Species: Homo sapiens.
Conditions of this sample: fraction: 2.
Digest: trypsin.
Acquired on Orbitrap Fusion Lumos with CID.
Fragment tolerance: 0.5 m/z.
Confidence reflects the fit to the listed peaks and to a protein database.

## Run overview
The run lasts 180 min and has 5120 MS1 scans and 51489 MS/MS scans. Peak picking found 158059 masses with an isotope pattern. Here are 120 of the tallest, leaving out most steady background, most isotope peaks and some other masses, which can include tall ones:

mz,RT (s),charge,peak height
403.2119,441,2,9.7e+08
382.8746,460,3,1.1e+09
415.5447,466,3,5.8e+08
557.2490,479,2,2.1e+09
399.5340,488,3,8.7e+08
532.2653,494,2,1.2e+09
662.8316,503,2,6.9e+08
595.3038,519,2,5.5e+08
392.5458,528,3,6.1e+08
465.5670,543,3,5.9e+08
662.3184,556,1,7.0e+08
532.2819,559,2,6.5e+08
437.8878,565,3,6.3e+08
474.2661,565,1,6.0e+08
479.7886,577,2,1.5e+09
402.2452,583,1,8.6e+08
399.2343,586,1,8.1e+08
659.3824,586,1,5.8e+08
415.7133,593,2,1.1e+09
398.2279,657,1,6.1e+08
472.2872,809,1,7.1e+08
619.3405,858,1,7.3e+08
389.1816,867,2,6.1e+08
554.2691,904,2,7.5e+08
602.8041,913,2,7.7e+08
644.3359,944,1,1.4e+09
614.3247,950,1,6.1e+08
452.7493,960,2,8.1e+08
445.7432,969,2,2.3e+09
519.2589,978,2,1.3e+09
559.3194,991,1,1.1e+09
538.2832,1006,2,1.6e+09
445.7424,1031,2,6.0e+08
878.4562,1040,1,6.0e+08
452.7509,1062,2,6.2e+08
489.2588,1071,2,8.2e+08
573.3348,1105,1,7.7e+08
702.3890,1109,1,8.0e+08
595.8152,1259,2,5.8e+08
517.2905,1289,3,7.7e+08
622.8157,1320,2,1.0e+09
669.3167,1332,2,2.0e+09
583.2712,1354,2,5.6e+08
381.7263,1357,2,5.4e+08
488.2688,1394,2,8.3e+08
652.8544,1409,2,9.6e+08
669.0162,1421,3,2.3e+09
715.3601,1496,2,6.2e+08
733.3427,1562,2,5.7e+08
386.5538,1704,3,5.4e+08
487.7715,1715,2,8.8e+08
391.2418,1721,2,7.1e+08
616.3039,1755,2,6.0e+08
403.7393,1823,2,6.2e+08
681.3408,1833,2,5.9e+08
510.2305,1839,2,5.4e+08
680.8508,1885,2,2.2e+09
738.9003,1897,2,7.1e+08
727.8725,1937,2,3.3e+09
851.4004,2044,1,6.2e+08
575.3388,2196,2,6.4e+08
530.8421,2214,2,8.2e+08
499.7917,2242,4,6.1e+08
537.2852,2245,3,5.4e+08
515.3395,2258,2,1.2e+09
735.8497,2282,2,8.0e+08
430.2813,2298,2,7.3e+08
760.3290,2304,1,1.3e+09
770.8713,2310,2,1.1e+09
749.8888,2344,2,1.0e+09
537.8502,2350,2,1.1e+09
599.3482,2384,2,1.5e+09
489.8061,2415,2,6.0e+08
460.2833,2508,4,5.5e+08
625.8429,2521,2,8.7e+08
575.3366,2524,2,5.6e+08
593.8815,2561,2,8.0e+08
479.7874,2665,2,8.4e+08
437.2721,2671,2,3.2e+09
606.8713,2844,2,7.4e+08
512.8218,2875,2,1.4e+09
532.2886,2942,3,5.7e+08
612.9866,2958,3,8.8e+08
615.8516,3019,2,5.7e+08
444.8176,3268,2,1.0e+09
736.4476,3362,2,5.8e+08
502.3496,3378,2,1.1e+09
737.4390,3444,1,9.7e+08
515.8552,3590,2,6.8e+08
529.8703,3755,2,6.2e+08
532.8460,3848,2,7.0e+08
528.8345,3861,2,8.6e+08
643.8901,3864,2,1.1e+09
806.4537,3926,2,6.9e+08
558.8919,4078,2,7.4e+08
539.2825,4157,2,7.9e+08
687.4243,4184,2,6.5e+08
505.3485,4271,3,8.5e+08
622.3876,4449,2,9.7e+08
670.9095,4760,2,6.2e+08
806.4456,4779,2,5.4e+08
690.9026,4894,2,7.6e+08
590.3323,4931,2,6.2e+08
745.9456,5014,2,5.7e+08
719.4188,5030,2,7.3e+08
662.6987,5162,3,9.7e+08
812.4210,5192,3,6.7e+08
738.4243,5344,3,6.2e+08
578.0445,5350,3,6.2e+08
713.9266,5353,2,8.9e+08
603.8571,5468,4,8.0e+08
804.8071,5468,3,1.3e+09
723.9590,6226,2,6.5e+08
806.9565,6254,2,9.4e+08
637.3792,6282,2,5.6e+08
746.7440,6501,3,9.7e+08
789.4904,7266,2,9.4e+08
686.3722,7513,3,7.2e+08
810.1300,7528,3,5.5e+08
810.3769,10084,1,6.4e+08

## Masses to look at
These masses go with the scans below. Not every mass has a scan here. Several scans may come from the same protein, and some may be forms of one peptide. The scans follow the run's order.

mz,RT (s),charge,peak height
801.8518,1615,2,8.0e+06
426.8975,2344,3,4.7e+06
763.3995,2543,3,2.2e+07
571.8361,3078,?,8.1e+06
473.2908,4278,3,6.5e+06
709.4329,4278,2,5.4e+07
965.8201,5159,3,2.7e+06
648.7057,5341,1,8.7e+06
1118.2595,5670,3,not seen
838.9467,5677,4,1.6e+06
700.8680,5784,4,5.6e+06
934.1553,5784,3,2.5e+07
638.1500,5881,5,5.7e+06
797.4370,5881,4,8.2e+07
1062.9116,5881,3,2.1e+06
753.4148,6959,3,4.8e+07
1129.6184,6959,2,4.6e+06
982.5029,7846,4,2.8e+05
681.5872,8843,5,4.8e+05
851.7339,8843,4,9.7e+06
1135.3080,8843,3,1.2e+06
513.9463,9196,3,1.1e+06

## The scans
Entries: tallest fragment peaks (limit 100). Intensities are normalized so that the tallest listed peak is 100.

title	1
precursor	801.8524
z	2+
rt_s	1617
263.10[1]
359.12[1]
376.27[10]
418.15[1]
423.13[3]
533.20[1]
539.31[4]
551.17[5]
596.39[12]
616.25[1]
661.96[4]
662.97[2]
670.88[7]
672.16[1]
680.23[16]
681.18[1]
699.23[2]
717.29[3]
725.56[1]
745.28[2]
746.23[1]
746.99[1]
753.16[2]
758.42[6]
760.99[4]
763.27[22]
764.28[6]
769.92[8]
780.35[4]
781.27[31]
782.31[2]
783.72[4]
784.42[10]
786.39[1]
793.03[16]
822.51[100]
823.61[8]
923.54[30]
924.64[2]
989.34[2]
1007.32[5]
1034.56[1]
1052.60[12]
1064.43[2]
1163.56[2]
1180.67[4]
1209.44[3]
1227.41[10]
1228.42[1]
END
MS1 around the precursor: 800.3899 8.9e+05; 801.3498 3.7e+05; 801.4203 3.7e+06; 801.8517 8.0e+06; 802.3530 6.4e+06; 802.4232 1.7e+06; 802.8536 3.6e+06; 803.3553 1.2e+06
Interpretation: M[+15.9949]DC[+57.0215]QETPEGYK[+229.1629] (0.99)
Peak annotations:
| m/z | ion |
|---|---|
| 263.10 | b2 |
| 376.27 | y1 |
| 423.13 | b3 |
| 533.20 | b4-H2O |
| 539.31 | y2 |
| 551.17 | b4 |
| 596.39 | y3 |
| 661.96 | y9-H2O²⁺ |
| 670.88 | y9²⁺ |
| 680.23 | b5 |
| 681.18 | b5 M+1 |
| 763.27 | b6-H2O |
| 781.27 | b6 |
| 782.31 | b6 M+1 |
| 793.03 | precursor-H2O²⁺ |
| 822.51 | y5 |
| 823.61 | y5 M+1 |
| 923.54 | y6 |
| 924.64 | y6 M+1 |
| 989.34 | b8-H2O |
| 1007.32 | b8 |
| 1034.56 | y7-H2O |
| 1052.60 | y7 |
| 1064.43 | b9 |
| 1163.56 | y8-NH3 |
| 1180.67 | y8 |
| 1209.44 | b10-H2O |
| 1227.41 | b10 |
| 1228.42 | b10 M+1 |

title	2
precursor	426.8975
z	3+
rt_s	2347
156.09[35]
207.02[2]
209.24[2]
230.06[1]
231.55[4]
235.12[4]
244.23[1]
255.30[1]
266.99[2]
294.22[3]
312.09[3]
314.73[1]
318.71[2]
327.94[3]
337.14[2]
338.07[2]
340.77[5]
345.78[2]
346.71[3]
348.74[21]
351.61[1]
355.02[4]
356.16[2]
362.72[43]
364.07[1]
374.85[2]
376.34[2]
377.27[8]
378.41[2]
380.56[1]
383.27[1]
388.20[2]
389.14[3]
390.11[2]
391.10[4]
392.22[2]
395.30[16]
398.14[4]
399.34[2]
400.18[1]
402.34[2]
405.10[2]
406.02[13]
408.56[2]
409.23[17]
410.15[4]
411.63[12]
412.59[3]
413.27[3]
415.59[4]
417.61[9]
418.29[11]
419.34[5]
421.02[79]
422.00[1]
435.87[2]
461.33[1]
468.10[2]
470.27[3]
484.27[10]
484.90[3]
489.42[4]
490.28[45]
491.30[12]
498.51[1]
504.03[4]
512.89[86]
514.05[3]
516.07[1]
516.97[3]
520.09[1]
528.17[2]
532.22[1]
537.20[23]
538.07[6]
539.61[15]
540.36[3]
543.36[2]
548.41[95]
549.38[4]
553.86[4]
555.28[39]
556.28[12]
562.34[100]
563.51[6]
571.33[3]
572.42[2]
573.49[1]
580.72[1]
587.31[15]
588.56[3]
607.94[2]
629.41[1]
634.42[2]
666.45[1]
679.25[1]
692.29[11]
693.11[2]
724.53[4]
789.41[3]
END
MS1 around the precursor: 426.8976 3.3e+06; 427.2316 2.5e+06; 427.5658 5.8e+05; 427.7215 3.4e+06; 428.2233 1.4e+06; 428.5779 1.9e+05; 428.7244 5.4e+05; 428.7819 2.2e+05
Interpretation: [+229.1629]-FIPHENGVH (0.99)
Peak annotations:
| m/z | ion |
|---|---|
| 156.09 | y1 |
| 312.09 | y3 |
| 346.71 | y6²⁺ |
| 362.72 | b4²⁺ |
| 377.27 | b1 |
| 378.41 | b1 M+1 |
| 395.30 | y7²⁺ |
| 409.23 | y4-NH3 |
| 410.15 | y4-NH3 M+1 |
| 418.29 | b5-H2O²⁺ |
| 421.02 | precursor-H2O³⁺ |
| 484.27 | b6²⁺ |
| 490.28 | b2 |
| 491.30 | b2 M+1 |
| 512.89 | b7²⁺ |
| 537.20 | y5-H2O |
| 538.07 | y5-H2O M+1 |
| 555.28 | y5 |
| 556.28 | y5 M+1 |
| 562.34 | b8²⁺ |
| 587.31 | b3 |
| 692.29 | y6 |
| 693.11 | y6 M+1 |
| 724.53 | b4 |
| 789.41 | y7 |

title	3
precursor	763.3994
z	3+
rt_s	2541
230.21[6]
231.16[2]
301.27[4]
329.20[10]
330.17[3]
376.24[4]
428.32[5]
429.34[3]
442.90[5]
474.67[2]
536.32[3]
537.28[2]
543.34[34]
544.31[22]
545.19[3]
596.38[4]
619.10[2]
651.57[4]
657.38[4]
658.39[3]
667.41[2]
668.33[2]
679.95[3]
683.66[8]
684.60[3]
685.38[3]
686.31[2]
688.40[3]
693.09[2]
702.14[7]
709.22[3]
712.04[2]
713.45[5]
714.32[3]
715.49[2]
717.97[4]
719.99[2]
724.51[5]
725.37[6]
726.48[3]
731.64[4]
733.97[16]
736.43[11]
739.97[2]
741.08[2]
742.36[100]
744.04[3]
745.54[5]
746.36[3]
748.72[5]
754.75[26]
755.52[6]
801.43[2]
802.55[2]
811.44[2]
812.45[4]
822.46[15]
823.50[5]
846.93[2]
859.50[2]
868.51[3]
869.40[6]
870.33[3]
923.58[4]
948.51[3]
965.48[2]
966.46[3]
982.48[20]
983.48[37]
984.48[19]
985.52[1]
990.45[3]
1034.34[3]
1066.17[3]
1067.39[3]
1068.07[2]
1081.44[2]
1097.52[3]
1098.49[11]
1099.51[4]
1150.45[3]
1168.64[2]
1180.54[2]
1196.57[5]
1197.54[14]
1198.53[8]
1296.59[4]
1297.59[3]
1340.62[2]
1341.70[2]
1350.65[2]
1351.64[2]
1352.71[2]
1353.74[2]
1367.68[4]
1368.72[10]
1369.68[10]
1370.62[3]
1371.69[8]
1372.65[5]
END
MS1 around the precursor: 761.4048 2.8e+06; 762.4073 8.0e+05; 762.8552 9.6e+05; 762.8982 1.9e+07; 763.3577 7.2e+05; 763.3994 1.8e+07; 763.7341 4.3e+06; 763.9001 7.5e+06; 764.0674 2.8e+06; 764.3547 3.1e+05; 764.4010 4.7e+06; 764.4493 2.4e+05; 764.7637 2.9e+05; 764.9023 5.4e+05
Relative to scan 1, this peptide measures about 685.49 Da heavier. The peaks in common include scan 1's y1, y3, y5, y6 and y8. Moved by the same mass: that scan's b2 to 948.51 (b4 here).
Interpretation: [+229.1629]-VK[+229.1629]M[+15.9949]DC[+57.0215]QETPEGYK[+229.1629] (0.90)
Peak annotations:
| m/z | ion |
|---|---|
| 301.27 | a1 |
| 329.20 | b1 |
| 376.24 | y1 |
| 596.38 | y3 |
| 683.66 | b7²⁺ |
| 725.37 | y4 |
| 726.48 | y4 M+1 |
| 733.97 | b8²⁺ |
| 822.46 | y5 |
| 823.50 | y5 M+1 |
| 923.58 | y6 |
| 948.51 | b4 |
| 1180.54 | y8 |
| 1340.62 | y9 |
| 1341.70 | y9 M+1 |

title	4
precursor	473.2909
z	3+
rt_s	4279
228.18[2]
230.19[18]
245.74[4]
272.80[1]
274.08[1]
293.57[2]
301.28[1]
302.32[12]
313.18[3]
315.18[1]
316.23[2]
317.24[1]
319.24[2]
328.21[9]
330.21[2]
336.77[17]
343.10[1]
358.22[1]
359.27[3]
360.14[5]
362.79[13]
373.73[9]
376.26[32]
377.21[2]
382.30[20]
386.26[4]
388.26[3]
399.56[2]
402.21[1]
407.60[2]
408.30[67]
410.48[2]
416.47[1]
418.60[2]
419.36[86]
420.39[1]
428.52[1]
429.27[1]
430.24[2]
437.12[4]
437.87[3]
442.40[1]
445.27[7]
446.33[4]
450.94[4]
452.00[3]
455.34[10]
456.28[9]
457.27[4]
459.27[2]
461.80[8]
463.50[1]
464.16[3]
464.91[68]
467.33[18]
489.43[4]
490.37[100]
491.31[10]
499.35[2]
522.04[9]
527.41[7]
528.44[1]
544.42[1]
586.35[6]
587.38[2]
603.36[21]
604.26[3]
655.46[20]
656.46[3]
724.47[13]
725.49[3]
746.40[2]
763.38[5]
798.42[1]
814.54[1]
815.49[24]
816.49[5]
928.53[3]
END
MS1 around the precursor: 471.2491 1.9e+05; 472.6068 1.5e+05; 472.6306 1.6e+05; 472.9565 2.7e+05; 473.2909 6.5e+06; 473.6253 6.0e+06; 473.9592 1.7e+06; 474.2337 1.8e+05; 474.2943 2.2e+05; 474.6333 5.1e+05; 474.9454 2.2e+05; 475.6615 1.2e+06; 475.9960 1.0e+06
Interpretation: [+229.1629]-IIAQC[+57.0215]LNK[+229.1629] (0.99)
Peak annotations:
| m/z | ion |
|---|---|
| 245.74 | y2²⁺ |
| 302.32 | y3²⁺ |
| 319.24 | b4-H2O²⁺ |
| 328.21 | b4²⁺ |
| 359.27 | y1-NH3 |
| 376.26 | y1 |
| 377.21 | y1 M+1 |
| 382.30 | y4²⁺ |
| 408.30 | b5²⁺ |
| 464.91 | b6²⁺ |
| 467.33 | precursor-H2O³⁺ |
| 490.37 | y2 |
| 491.31 | y2 M+1 |
| 522.04 | b7²⁺ |
| 527.41 | b3 |
| 528.44 | b3 M+1 |
| 586.35 | y3-NH3 |
| 587.38 | y3-NH3 M+1 |
| 603.36 | y3 |
| 604.26 | y3 M+1 |
| 655.46 | b4 |
| 656.46 | b4 M+1 |
| 763.38 | y4 |
| 815.49 | b5 |
| 816.49 | b5 M+1 |
| 928.53 | b6 |

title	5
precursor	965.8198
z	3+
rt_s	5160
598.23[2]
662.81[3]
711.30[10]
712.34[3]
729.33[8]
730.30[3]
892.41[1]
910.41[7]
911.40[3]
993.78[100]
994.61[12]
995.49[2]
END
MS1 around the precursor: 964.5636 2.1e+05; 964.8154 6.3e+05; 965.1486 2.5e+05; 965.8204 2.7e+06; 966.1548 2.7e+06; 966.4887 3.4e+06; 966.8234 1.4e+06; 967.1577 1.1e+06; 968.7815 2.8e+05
Interpretation: no confident match

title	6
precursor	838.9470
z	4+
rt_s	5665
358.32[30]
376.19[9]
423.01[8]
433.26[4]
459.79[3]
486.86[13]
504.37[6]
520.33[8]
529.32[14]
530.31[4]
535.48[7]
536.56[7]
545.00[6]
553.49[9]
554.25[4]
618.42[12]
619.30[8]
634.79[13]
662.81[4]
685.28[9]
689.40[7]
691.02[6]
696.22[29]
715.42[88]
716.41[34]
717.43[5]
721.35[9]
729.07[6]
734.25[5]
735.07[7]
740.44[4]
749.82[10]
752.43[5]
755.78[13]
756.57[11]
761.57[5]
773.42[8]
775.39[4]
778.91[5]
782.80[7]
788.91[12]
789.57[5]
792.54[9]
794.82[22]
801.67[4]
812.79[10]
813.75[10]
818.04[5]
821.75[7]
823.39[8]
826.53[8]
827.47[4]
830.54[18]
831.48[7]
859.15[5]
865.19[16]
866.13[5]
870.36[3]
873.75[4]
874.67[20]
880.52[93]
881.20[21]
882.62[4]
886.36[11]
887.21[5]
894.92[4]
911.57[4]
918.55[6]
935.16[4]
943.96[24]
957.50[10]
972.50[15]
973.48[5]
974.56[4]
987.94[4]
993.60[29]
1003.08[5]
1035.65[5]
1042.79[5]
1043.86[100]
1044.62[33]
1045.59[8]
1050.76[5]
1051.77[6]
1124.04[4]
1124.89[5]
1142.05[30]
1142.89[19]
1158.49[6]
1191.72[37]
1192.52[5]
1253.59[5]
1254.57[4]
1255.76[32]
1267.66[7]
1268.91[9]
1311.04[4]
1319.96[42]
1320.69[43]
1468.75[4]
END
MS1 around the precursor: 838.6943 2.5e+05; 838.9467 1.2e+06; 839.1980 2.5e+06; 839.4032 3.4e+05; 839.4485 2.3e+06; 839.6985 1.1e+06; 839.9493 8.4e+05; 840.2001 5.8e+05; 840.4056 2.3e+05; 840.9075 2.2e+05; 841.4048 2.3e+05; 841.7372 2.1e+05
Interpretation: [+229.1629]-DALPEYSTFDVNM[+15.9949]K[+229.1629]PVVQEPNQK[+229.1629] (0.99)
Peak annotations:
| m/z | ion |
|---|---|
| 358.32 | y4²⁺ or y1-H2O |
| 376.19 | y1 |
| 486.86 | y6²⁺ |
| 504.37 | y2 |
| 529.32 | b3 |
| 530.31 | b3 M+1 |
| 618.42 | y3 |
| 715.42 | y4 |
| 716.41 | y4 M+1 |
| 749.82 | y15³⁺ |
| 826.53 | y5-H2O |
| 865.19 | b13²⁺ |
| 886.36 | y11²⁺ |
| 918.55 | b6 |
| 943.96 | y12²⁺ |
| 972.50 | y6 |
| 973.48 | y6 M+1 |
| 1043.86 | b14²⁺ |
| 1050.76 | y14²⁺ |
| 1142.05 | b16²⁺ |
| 1253.59 | b9 |
| 1254.57 | b9 M+1 |
| 1267.66 | y9 |
| 1319.96 | b19²⁺ |

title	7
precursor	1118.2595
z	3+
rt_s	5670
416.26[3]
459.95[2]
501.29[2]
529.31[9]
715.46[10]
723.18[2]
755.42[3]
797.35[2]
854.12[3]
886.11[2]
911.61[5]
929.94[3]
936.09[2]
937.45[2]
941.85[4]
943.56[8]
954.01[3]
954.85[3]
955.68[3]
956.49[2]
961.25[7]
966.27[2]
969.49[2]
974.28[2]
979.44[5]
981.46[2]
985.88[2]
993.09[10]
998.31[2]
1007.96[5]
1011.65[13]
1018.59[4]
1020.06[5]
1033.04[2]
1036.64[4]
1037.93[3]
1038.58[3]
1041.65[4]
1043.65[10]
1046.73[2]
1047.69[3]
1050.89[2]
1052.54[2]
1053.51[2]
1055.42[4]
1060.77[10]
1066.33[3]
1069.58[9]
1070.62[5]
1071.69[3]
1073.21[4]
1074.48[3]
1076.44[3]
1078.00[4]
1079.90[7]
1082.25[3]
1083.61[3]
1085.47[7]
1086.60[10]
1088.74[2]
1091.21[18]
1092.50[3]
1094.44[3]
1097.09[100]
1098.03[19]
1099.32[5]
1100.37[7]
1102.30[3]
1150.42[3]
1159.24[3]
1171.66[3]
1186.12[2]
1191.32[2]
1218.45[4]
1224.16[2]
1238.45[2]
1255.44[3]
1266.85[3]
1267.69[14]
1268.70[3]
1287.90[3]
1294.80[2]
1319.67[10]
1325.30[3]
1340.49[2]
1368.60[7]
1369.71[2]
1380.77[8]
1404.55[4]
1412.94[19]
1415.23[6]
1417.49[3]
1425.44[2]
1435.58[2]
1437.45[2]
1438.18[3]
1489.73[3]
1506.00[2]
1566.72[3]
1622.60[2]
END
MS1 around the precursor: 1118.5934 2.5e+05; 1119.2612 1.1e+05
Same neutral mass as scan 6, at another charge and at about the same time. Recurring here: scan 6's b3, b14²⁺, b19²⁺, y4, y9 and y12²⁺.
Interpretation: [+229.1629]-DALPEYSTFDVNM[+15.9949]K[+229.1629]PVVQEPNQK[+229.1629] (0.99)
Peak annotations:
| m/z | ion |
|---|---|
| 416.26 | b2 |
| 501.29 | a3 |
| 529.31 | b3 |
| 715.46 | y4 |
| 755.42 | b5 |
| 943.56 | y12²⁺ |
| 993.09 | y13²⁺ |
| 1043.65 | b14²⁺ |
| 1267.69 | y9 |
| 1268.70 | y9 M+1 |
| 1319.67 | b19²⁺ |
| 1368.60 | b10 |
| 1369.71 | b10 M+1 |
| 1412.94 | y20²⁺ |

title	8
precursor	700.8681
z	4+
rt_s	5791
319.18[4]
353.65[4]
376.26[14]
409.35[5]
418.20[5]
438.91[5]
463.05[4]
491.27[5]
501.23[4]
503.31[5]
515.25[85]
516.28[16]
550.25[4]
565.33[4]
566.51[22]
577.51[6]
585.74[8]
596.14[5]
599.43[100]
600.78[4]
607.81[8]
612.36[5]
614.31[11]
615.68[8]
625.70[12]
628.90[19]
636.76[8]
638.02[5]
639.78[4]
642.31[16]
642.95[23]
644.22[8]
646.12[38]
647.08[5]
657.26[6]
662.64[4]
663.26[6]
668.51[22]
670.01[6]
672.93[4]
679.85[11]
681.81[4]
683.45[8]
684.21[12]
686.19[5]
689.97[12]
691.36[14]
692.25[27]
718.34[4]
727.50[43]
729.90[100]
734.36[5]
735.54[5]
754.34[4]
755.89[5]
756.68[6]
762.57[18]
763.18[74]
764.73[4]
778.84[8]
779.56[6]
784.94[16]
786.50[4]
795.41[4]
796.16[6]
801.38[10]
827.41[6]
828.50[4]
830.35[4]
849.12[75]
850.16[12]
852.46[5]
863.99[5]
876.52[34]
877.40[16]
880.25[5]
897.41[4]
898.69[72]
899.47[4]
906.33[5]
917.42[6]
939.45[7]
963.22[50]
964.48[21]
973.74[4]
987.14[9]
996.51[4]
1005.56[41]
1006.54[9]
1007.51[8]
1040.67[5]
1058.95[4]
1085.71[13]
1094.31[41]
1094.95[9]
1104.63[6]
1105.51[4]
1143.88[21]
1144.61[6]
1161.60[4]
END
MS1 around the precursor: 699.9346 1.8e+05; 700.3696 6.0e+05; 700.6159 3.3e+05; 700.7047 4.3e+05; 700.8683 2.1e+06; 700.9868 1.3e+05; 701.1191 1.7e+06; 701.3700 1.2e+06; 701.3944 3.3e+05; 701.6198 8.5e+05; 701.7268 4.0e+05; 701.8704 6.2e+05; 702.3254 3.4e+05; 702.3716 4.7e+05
Interpretation: [+229.1629]-K[+229.1629]TQPYDVYDQVEFDVPVGSR (0.99)
Peak annotations:
| m/z | ion |
|---|---|
| 319.18 | y3 |
| 418.20 | y4 |
| 515.25 | y5 |
| 516.28 | y5 M+1 |
| 614.31 | y6 |
| 646.12 | b7²⁺ |
| 727.50 | b8²⁺ |
| 784.94 | b9²⁺ |
| 849.12 | b10²⁺ |
| 876.52 | y8 |
| 877.40 | y8 M+1 |
| 898.69 | b11²⁺ |
| 963.22 | b12²⁺ |
| 1005.56 | y9 |
| 1006.54 | y9 M+1 |
| 1094.31 | b14²⁺ |
| 1104.63 | y10 |
| 1105.51 | y10 M+1 |
| 1143.88 | b15²⁺ |

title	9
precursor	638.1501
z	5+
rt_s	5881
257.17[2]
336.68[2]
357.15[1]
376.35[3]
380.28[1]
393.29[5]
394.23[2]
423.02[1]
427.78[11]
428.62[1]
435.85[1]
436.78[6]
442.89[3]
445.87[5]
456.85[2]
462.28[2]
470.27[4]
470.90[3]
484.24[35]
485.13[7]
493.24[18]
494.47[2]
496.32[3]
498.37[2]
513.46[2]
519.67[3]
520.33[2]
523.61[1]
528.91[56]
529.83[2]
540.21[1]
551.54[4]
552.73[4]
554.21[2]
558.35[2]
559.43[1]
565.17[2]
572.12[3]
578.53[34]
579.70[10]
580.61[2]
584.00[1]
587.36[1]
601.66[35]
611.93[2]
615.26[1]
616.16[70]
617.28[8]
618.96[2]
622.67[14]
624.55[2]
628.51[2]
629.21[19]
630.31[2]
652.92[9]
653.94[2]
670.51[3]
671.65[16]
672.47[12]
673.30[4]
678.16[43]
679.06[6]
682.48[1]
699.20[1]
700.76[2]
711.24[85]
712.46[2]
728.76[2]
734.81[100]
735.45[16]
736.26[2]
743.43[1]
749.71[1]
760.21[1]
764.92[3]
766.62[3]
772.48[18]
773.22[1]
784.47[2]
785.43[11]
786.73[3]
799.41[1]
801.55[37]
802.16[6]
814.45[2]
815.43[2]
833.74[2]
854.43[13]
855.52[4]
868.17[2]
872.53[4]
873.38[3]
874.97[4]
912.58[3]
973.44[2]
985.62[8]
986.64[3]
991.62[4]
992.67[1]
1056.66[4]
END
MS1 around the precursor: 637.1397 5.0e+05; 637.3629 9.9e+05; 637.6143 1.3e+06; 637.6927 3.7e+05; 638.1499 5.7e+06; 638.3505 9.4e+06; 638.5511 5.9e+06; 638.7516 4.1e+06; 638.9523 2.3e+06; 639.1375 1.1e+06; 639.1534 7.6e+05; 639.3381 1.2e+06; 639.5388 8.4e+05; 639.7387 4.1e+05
Interpretation: [+229.1629]-EAGAGGLSIAVEGPSK[+229.1629]AEITFDDHK[+229.1629] (0.99)
Peak annotations:
| m/z | ion |
|---|---|
| 376.35 | y1 |
| 493.24 | b9²⁺ |
| 528.91 | b10²⁺ |
| 578.53 | b11²⁺ |
| 616.16 | y12³⁺ |
| 628.51 | y3 |
| 629.21 | y13-H2O³⁺ |
| 652.92 | y9²⁺ |
| 671.65 | b13²⁺ |
| 678.16 | y14³⁺ |
| 711.24 | y15³⁺ or b14-H2O²⁺ |
| 734.81 | y16³⁺ |
| 772.48 | y17³⁺ |
| 785.43 | b7 |
| 801.55 | y18³⁺ |
| 854.43 | b8-H2O |
| 855.52 | b8-H2O M+1 |
| 985.62 | b9 |
| 986.64 | b9 M+1 |
| 991.62 | y6 |
| 992.67 | y6 M+1 |
| 1056.66 | b10 |

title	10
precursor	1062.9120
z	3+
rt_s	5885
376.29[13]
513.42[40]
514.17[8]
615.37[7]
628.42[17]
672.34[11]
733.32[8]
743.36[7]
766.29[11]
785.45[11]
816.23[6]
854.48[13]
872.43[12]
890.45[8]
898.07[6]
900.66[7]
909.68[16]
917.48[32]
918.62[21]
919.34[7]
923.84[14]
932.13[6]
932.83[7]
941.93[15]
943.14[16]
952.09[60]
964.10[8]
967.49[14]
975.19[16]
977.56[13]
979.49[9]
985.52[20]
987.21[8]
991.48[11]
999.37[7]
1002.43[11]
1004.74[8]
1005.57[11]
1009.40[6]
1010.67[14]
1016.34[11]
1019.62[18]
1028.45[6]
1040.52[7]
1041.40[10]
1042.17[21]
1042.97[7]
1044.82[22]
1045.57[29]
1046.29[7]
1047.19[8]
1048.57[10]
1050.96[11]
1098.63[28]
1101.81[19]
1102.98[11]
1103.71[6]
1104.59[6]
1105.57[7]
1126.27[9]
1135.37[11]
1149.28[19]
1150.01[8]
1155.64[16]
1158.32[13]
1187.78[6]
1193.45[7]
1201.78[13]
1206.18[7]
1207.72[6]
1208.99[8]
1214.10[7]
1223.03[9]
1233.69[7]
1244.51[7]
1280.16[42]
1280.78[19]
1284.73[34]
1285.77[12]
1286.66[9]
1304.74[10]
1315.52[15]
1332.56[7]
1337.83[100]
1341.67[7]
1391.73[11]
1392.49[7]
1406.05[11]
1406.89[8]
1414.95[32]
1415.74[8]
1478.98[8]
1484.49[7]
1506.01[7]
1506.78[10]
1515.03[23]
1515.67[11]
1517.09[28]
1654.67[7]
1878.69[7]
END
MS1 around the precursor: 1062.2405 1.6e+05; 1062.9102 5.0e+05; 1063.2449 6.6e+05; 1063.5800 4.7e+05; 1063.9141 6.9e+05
The same neutral mass as scan 9, at another charge and at about the same time. Shared peaks include scan 9's b7, b9, y1, y3 and y6.
Interpretation: [+229.1629]-EAGAGGLSIAVEGPSK[+229.1629]AEITFDDHK[+229.1629] (0.99)
Peak annotations:
| m/z | ion |
|---|---|
| 376.29 | y1 |
| 513.42 | y2 |
| 615.37 | b5 |
| 628.42 | y3 |
| 672.34 | b6 |
| 743.36 | y4 |
| 785.45 | b7 |
| 854.48 | b8-H2O |
| 872.43 | b8 or y5-H2O |
| 890.45 | y5 |
| 923.84 | y12²⁺ |
| 941.93 | b16²⁺ |
| 943.14 | y13-H2O²⁺ |
| 952.09 | y13²⁺ |
| 967.49 | b9-H2O |
| 977.56 | b17²⁺ |
| 985.52 | b9 |
| 991.48 | y6 |
| 1042.17 | b18²⁺ |
| 1098.63 | b19²⁺ |
| 1101.81 | y16²⁺ |
| 1149.28 | b20²⁺ or y17-H2O²⁺ |
| 1155.64 | b11 |
| 1158.32 | y17²⁺ |
| 1201.78 | y18²⁺ |
| 1223.03 | b21²⁺ |
| 1233.69 | y8 |
| 1280.16 | b22²⁺ |
| 1284.73 | b12 |
| 1285.77 | b12 M+1 |
| 1304.74 | y9 |
| 1315.52 | y21²⁺ |
| 1337.83 | b23²⁺ |
| 1341.67 | b13 |
| 1414.95 | y24²⁺ |

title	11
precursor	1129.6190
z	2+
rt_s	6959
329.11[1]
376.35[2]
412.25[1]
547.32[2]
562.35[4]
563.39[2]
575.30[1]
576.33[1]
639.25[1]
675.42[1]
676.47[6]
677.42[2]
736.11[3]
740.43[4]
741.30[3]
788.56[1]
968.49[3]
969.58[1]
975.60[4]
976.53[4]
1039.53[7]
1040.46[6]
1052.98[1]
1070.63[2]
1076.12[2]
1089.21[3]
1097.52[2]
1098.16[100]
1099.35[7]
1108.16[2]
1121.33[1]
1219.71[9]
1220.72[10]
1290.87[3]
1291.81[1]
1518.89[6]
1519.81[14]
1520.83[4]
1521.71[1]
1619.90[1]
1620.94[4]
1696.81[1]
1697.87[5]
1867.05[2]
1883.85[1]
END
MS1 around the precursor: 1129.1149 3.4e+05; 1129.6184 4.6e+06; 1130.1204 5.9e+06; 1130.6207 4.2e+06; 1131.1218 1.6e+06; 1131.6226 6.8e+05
Interpretation: [+229.1629]-VM[+15.9949]YTPMAPGNYLISVK[+229.1629] (0.90)
Peak annotations:
| m/z | ion |
|---|---|
| 376.35 | y1 |
| 562.35 | y3 |
| 563.39 | y3 M+1 |
| 675.42 | y4 |
| 740.43 | b4 |
| 788.56 | y5 |
| 968.49 | b6 |
| 969.58 | b6 M+1 |
| 1039.53 | b7 |
| 1040.46 | b7 M+1 |
| 1219.71 | y9 |
| 1290.87 | y10 |
| 1291.81 | y10 M+1 |
| 1518.89 | y12 |
| 1696.81 | b13 |

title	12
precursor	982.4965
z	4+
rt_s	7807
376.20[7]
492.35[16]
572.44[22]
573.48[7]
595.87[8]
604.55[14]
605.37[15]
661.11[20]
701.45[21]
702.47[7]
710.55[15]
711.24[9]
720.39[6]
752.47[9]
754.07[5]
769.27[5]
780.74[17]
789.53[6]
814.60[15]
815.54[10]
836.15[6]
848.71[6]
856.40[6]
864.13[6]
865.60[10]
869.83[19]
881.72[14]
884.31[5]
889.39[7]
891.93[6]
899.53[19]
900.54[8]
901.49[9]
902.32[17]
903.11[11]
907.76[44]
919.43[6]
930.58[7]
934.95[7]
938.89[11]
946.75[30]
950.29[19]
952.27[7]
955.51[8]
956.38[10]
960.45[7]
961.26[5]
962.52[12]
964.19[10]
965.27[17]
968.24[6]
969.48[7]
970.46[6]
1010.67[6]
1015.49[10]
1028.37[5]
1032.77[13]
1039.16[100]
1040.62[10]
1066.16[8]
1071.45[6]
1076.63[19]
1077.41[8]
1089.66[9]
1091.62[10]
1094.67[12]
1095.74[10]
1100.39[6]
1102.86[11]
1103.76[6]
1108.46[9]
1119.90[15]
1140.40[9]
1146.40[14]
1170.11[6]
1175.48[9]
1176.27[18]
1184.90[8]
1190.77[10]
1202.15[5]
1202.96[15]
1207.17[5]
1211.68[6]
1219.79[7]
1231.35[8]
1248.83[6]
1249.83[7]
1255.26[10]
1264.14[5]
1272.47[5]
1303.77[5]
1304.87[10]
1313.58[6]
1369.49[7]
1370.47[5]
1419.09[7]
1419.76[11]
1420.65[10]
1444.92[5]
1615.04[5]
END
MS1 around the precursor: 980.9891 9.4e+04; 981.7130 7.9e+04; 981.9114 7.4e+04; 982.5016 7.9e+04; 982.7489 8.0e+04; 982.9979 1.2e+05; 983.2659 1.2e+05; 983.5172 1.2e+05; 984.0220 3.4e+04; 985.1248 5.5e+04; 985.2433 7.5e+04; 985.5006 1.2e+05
Interpretation: [+229.1629]-VGEPGQAGNPALVSAYGTGLEGGTTGIQSEFFIN[+0.9840]TTR (0.85)
Peak annotations:
| m/z | ion |
|---|---|
| 492.35 | y4 |
| 604.55 | b11²⁺ |
| 605.37 | y5 |
| 752.47 | y6 |
| 865.60 | y16²⁺ |
| 899.53 | y7 |
| 900.54 | y7 M+1 |
| 950.29 | b18²⁺ |
| 1015.49 | y19²⁺ |
| 1175.48 | y22²⁺ |
| 1207.17 | b24²⁺ |
| 1303.77 | b12-NH3 |
| 1419.76 | b13 |
| 1420.65 | b13 M+1 |
| 1444.92 | y28²⁺ |

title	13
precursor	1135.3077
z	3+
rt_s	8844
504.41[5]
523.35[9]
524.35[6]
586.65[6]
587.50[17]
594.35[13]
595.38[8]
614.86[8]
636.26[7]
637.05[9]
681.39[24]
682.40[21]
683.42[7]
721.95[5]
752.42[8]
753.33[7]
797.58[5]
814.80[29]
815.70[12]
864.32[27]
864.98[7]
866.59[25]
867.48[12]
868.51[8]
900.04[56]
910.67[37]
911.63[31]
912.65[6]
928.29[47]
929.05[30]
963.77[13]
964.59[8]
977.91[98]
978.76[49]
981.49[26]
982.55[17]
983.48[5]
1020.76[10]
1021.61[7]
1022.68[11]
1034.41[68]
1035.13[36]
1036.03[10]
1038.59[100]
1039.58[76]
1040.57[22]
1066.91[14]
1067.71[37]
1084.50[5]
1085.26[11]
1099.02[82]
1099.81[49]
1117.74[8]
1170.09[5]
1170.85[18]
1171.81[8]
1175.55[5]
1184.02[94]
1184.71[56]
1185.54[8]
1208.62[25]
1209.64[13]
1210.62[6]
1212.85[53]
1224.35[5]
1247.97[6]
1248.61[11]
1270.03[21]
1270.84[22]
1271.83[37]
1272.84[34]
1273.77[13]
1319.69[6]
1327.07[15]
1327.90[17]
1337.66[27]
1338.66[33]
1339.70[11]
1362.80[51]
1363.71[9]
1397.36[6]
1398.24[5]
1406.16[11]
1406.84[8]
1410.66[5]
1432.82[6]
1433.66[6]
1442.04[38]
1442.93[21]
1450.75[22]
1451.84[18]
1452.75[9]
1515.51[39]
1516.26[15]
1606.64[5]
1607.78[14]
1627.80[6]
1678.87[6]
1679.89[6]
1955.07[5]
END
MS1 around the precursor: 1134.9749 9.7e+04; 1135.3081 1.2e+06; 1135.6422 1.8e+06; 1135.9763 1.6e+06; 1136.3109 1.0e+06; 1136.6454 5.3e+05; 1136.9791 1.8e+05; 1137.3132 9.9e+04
Interpretation: [+229.1629]-K[+229.1629]PLLPYTPGSDVAGVIEAVGDNASAFK[+229.1629] (0.99)
Peak annotations:
| m/z | ion |
|---|---|
| 504.41 | b5²⁺ |
| 523.35 | y2 |
| 587.50 | b1 |
| 594.35 | y3 |
| 681.39 | y4 |
| 752.42 | y5 |
| 797.58 | b3 |
| 814.80 | b11²⁺ |
| 864.32 | b12²⁺ |
| 866.59 | y6 |
| 867.48 | y6 M+1 |
| 910.67 | b4 |
| 928.29 | b14²⁺ |
| 977.91 | b15²⁺ |
| 981.49 | y7 |
| 982.55 | y7 M+1 |
| 1034.41 | b16²⁺ |
| 1038.59 | y8 |
| 1039.58 | y8 M+1 |
| 1066.91 | y20²⁺ |
| 1099.02 | b17²⁺ |
| 1117.74 | y21²⁺ |
| 1170.85 | b6 |
| 1171.81 | b6 M+1 |
| 1184.02 | b19²⁺ |
| 1208.62 | y10 |
| 1209.64 | y10 M+1 |
| 1247.97 | y23²⁺ |
| 1270.03 | b21²⁺ |
| 1271.83 | b7 |
| 1272.84 | b7 M+1 |
| 1319.69 | y11-H2O |
| 1327.07 | b22²⁺ |
| 1337.66 | y11 |
| 1406.16 | b24²⁺ |
| 1450.75 | y12 |
| 1451.84 | y12 M+1 |
| 1627.80 | b11 |

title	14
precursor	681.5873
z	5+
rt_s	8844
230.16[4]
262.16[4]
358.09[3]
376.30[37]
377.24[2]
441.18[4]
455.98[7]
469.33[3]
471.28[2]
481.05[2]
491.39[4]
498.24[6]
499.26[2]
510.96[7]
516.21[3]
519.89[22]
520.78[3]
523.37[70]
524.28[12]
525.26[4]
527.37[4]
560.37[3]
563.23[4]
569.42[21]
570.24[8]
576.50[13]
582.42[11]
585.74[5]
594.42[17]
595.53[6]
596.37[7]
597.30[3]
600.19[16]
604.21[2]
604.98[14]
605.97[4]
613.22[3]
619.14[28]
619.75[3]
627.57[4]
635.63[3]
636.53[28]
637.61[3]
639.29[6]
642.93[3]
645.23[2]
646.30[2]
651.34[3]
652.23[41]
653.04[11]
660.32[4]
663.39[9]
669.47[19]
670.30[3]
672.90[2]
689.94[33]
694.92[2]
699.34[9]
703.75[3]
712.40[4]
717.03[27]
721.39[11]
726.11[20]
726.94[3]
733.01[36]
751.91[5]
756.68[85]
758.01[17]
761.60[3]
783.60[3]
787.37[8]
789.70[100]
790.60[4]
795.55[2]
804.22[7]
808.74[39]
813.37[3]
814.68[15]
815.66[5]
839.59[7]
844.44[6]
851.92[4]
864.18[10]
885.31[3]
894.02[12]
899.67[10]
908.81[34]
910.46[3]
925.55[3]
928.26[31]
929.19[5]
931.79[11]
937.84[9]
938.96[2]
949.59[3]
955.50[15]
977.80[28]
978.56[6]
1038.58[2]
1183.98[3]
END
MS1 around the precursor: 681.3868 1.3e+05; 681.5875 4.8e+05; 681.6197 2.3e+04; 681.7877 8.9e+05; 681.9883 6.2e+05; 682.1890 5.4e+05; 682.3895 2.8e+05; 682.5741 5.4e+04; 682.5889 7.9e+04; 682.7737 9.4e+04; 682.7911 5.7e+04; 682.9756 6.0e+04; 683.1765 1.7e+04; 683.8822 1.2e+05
Same neutral mass as scan 13, in a different charge state and at about the same time. The peaks in common include scan 13's b11²⁺, b12²⁺, b14²⁺, b15²⁺, y2, y3 and y8.
Interpretation: [+229.1629]-K[+229.1629]PLLPYTPGSDVAGVIEAVGDNASAFK[+229.1629] (0.99)
Peak annotations:
| m/z | ion |
|---|---|
| 376.30 | y1 |
| 377.24 | y1 M+1 |
| 519.89 | y8²⁺ |
| 523.37 | y2 |
| 524.28 | y2 M+1 |
| 569.42 | y9²⁺ |
| 594.42 | y3 |
| 595.53 | y3 M+1 |
| 604.98 | y10²⁺ |
| 636.53 | b7²⁺ |
| 663.39 | y4-H2O |
| 669.47 | y11²⁺ |
| 726.11 | y12²⁺ |
| 814.68 | b11²⁺ |
| 839.59 | y15²⁺ |
| 864.18 | b12²⁺ |
| 899.67 | b13²⁺ |
| 928.26 | b14²⁺ |
| 977.80 | b15²⁺ |
| 1038.58 | y8 |

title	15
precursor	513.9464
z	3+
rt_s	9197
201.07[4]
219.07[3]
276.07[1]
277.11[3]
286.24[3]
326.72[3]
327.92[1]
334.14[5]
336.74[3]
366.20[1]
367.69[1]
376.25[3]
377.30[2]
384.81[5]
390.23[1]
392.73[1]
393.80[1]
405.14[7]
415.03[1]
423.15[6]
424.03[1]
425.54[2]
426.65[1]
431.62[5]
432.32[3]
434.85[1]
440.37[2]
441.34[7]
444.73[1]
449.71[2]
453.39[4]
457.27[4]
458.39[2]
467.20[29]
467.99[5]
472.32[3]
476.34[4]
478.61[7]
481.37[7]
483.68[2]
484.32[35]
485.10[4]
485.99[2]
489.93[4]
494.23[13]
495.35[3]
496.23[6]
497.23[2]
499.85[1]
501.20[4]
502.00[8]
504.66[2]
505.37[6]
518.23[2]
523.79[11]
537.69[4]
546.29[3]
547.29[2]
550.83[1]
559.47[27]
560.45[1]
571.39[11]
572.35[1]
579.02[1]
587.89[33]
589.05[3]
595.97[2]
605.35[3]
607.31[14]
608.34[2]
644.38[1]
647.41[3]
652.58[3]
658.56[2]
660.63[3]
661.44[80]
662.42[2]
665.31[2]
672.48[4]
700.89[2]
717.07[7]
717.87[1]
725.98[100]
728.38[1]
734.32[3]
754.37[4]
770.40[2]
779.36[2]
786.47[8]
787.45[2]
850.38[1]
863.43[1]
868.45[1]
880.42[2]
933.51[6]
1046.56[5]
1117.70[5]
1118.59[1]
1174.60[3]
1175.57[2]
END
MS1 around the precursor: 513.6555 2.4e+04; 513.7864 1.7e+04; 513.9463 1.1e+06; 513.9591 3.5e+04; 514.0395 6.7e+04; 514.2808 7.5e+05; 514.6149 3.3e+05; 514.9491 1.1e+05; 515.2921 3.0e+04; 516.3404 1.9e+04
Interpretation: [+229.1629]-EIVTNFLAGFEA (0.90)
Peak annotations:
| m/z | ion |
|---|---|
| 201.07 | y2-H2O |
| 219.07 | y2 |
| 405.14 | y4-H2O |
| 423.15 | y4 |
| 424.03 | y4 M+1 |
| 467.20 | b6²⁺ |
| 472.32 | b2 |
| 494.23 | y5 |
| 495.35 | y5 M+1 |
| 523.79 | b7²⁺ |
| 559.47 | b8²⁺ |
| 571.39 | b3 |
| 572.35 | b3 M+1 |
| 587.89 | b9²⁺ |
| 607.31 | y6 |
| 608.34 | y6 M+1 |
| 661.44 | b10²⁺ |
| 672.48 | b4 |
| 725.98 | b11²⁺ |
| 754.37 | y7 |
| 786.47 | b5 |
| 787.45 | b5 M+1 |
| 933.51 | b6 |
| 1046.56 | b7 |
| 1117.70 | b8 |
| 1118.59 | b8 M+1 |
| 1174.60 | b9 |
| 1175.57 | b9 M+1 |

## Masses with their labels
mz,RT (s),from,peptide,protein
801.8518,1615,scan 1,M[+15.9949]DC[+57.0215]QETPEGYK[+229.1629],FLNB
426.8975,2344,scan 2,[+229.1629]-FIPHENGVH,FLNB (or a close relative)
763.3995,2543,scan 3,[+229.1629]-VK[+229.1629]M[+15.9949]DC[+57.0215]QETPEGYK[+229.1629],FLNB
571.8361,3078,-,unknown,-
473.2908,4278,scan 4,[+229.1629]-IIAQC[+57.0215]LNK[+229.1629],NDUFS2
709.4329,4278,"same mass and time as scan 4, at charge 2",[+229.1629]-IIAQC[+57.0215]LNK[+229.1629],NDUFS2
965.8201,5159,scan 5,unknown,-
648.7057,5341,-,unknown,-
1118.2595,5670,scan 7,[+229.1629]-DALPEYSTFDVNM[+15.9949]K[+229.1629]PVVQEPNQK[+229.1629],MRPL19
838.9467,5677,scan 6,[+229.1629]-DALPEYSTFDVNM[+15.9949]K[+229.1629]PVVQEPNQK[+229.1629],MRPL19
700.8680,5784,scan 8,[+229.1629]-K[+229.1629]TQPYDVYDQVEFDVPVGSR,NDUFS2
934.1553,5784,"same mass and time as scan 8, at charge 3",[+229.1629]-K[+229.1629]TQPYDVYDQVEFDVPVGSR,NDUFS2
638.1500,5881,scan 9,[+229.1629]-EAGAGGLSIAVEGPSK[+229.1629]AEITFDDHK[+229.1629],FLNB
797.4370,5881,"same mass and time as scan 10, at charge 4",[+229.1629]-EAGAGGLSIAVEGPSK[+229.1629]AEITFDDHK[+229.1629],FLNB
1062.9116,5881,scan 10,[+229.1629]-EAGAGGLSIAVEGPSK[+229.1629]AEITFDDHK[+229.1629],FLNB
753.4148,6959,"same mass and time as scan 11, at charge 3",[+229.1629]-VM[+15.9949]YTPMAPGNYLISVK[+229.1629],FLNB
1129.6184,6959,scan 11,[+229.1629]-VM[+15.9949]YTPMAPGNYLISVK[+229.1629],FLNB
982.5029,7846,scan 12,[+229.1629]-VGEPGQAGNPALVSAYGTGLEGGTTGIQSEFFIN[+0.9840]TTR,FLNB
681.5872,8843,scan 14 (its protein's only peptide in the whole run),[+229.1629]-K[+229.1629]PLLPYTPGSDVAGVIEAVGDNASAFK[+229.1629],CRYZ (rests on one peptide)
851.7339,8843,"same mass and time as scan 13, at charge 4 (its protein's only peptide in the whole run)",[+229.1629]-K[+229.1629]PLLPYTPGSDVAGVIEAVGDNASAFK[+229.1629],CRYZ (rests on one peptide)
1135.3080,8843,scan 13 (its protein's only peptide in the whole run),[+229.1629]-K[+229.1629]PLLPYTPGSDVAGVIEAVGDNASAFK[+229.1629],CRYZ (rests on one peptide)
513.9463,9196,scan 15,[+229.1629]-EIVTNFLAGFEA,ATP5F1A

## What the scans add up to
- Scans 1, 2, 3, 9, 10, 11 and 12: 6 peptides of Filamin-B (FLNB, O75369). These scans cover residues 2220-2244, 2347-2355, 2375-2411 and 2427-2455 of its 2602 residues. 1 of the peptides could also come from a close relative.
- Scans 4 and 8: 2 peptides of NADH dehydrogenase [ubiquinone] iron-sulfur protein 2, mitochondrial (NDUFS2, O75306). These scans cover residues 304-323 and 343-350 of its 463 residues.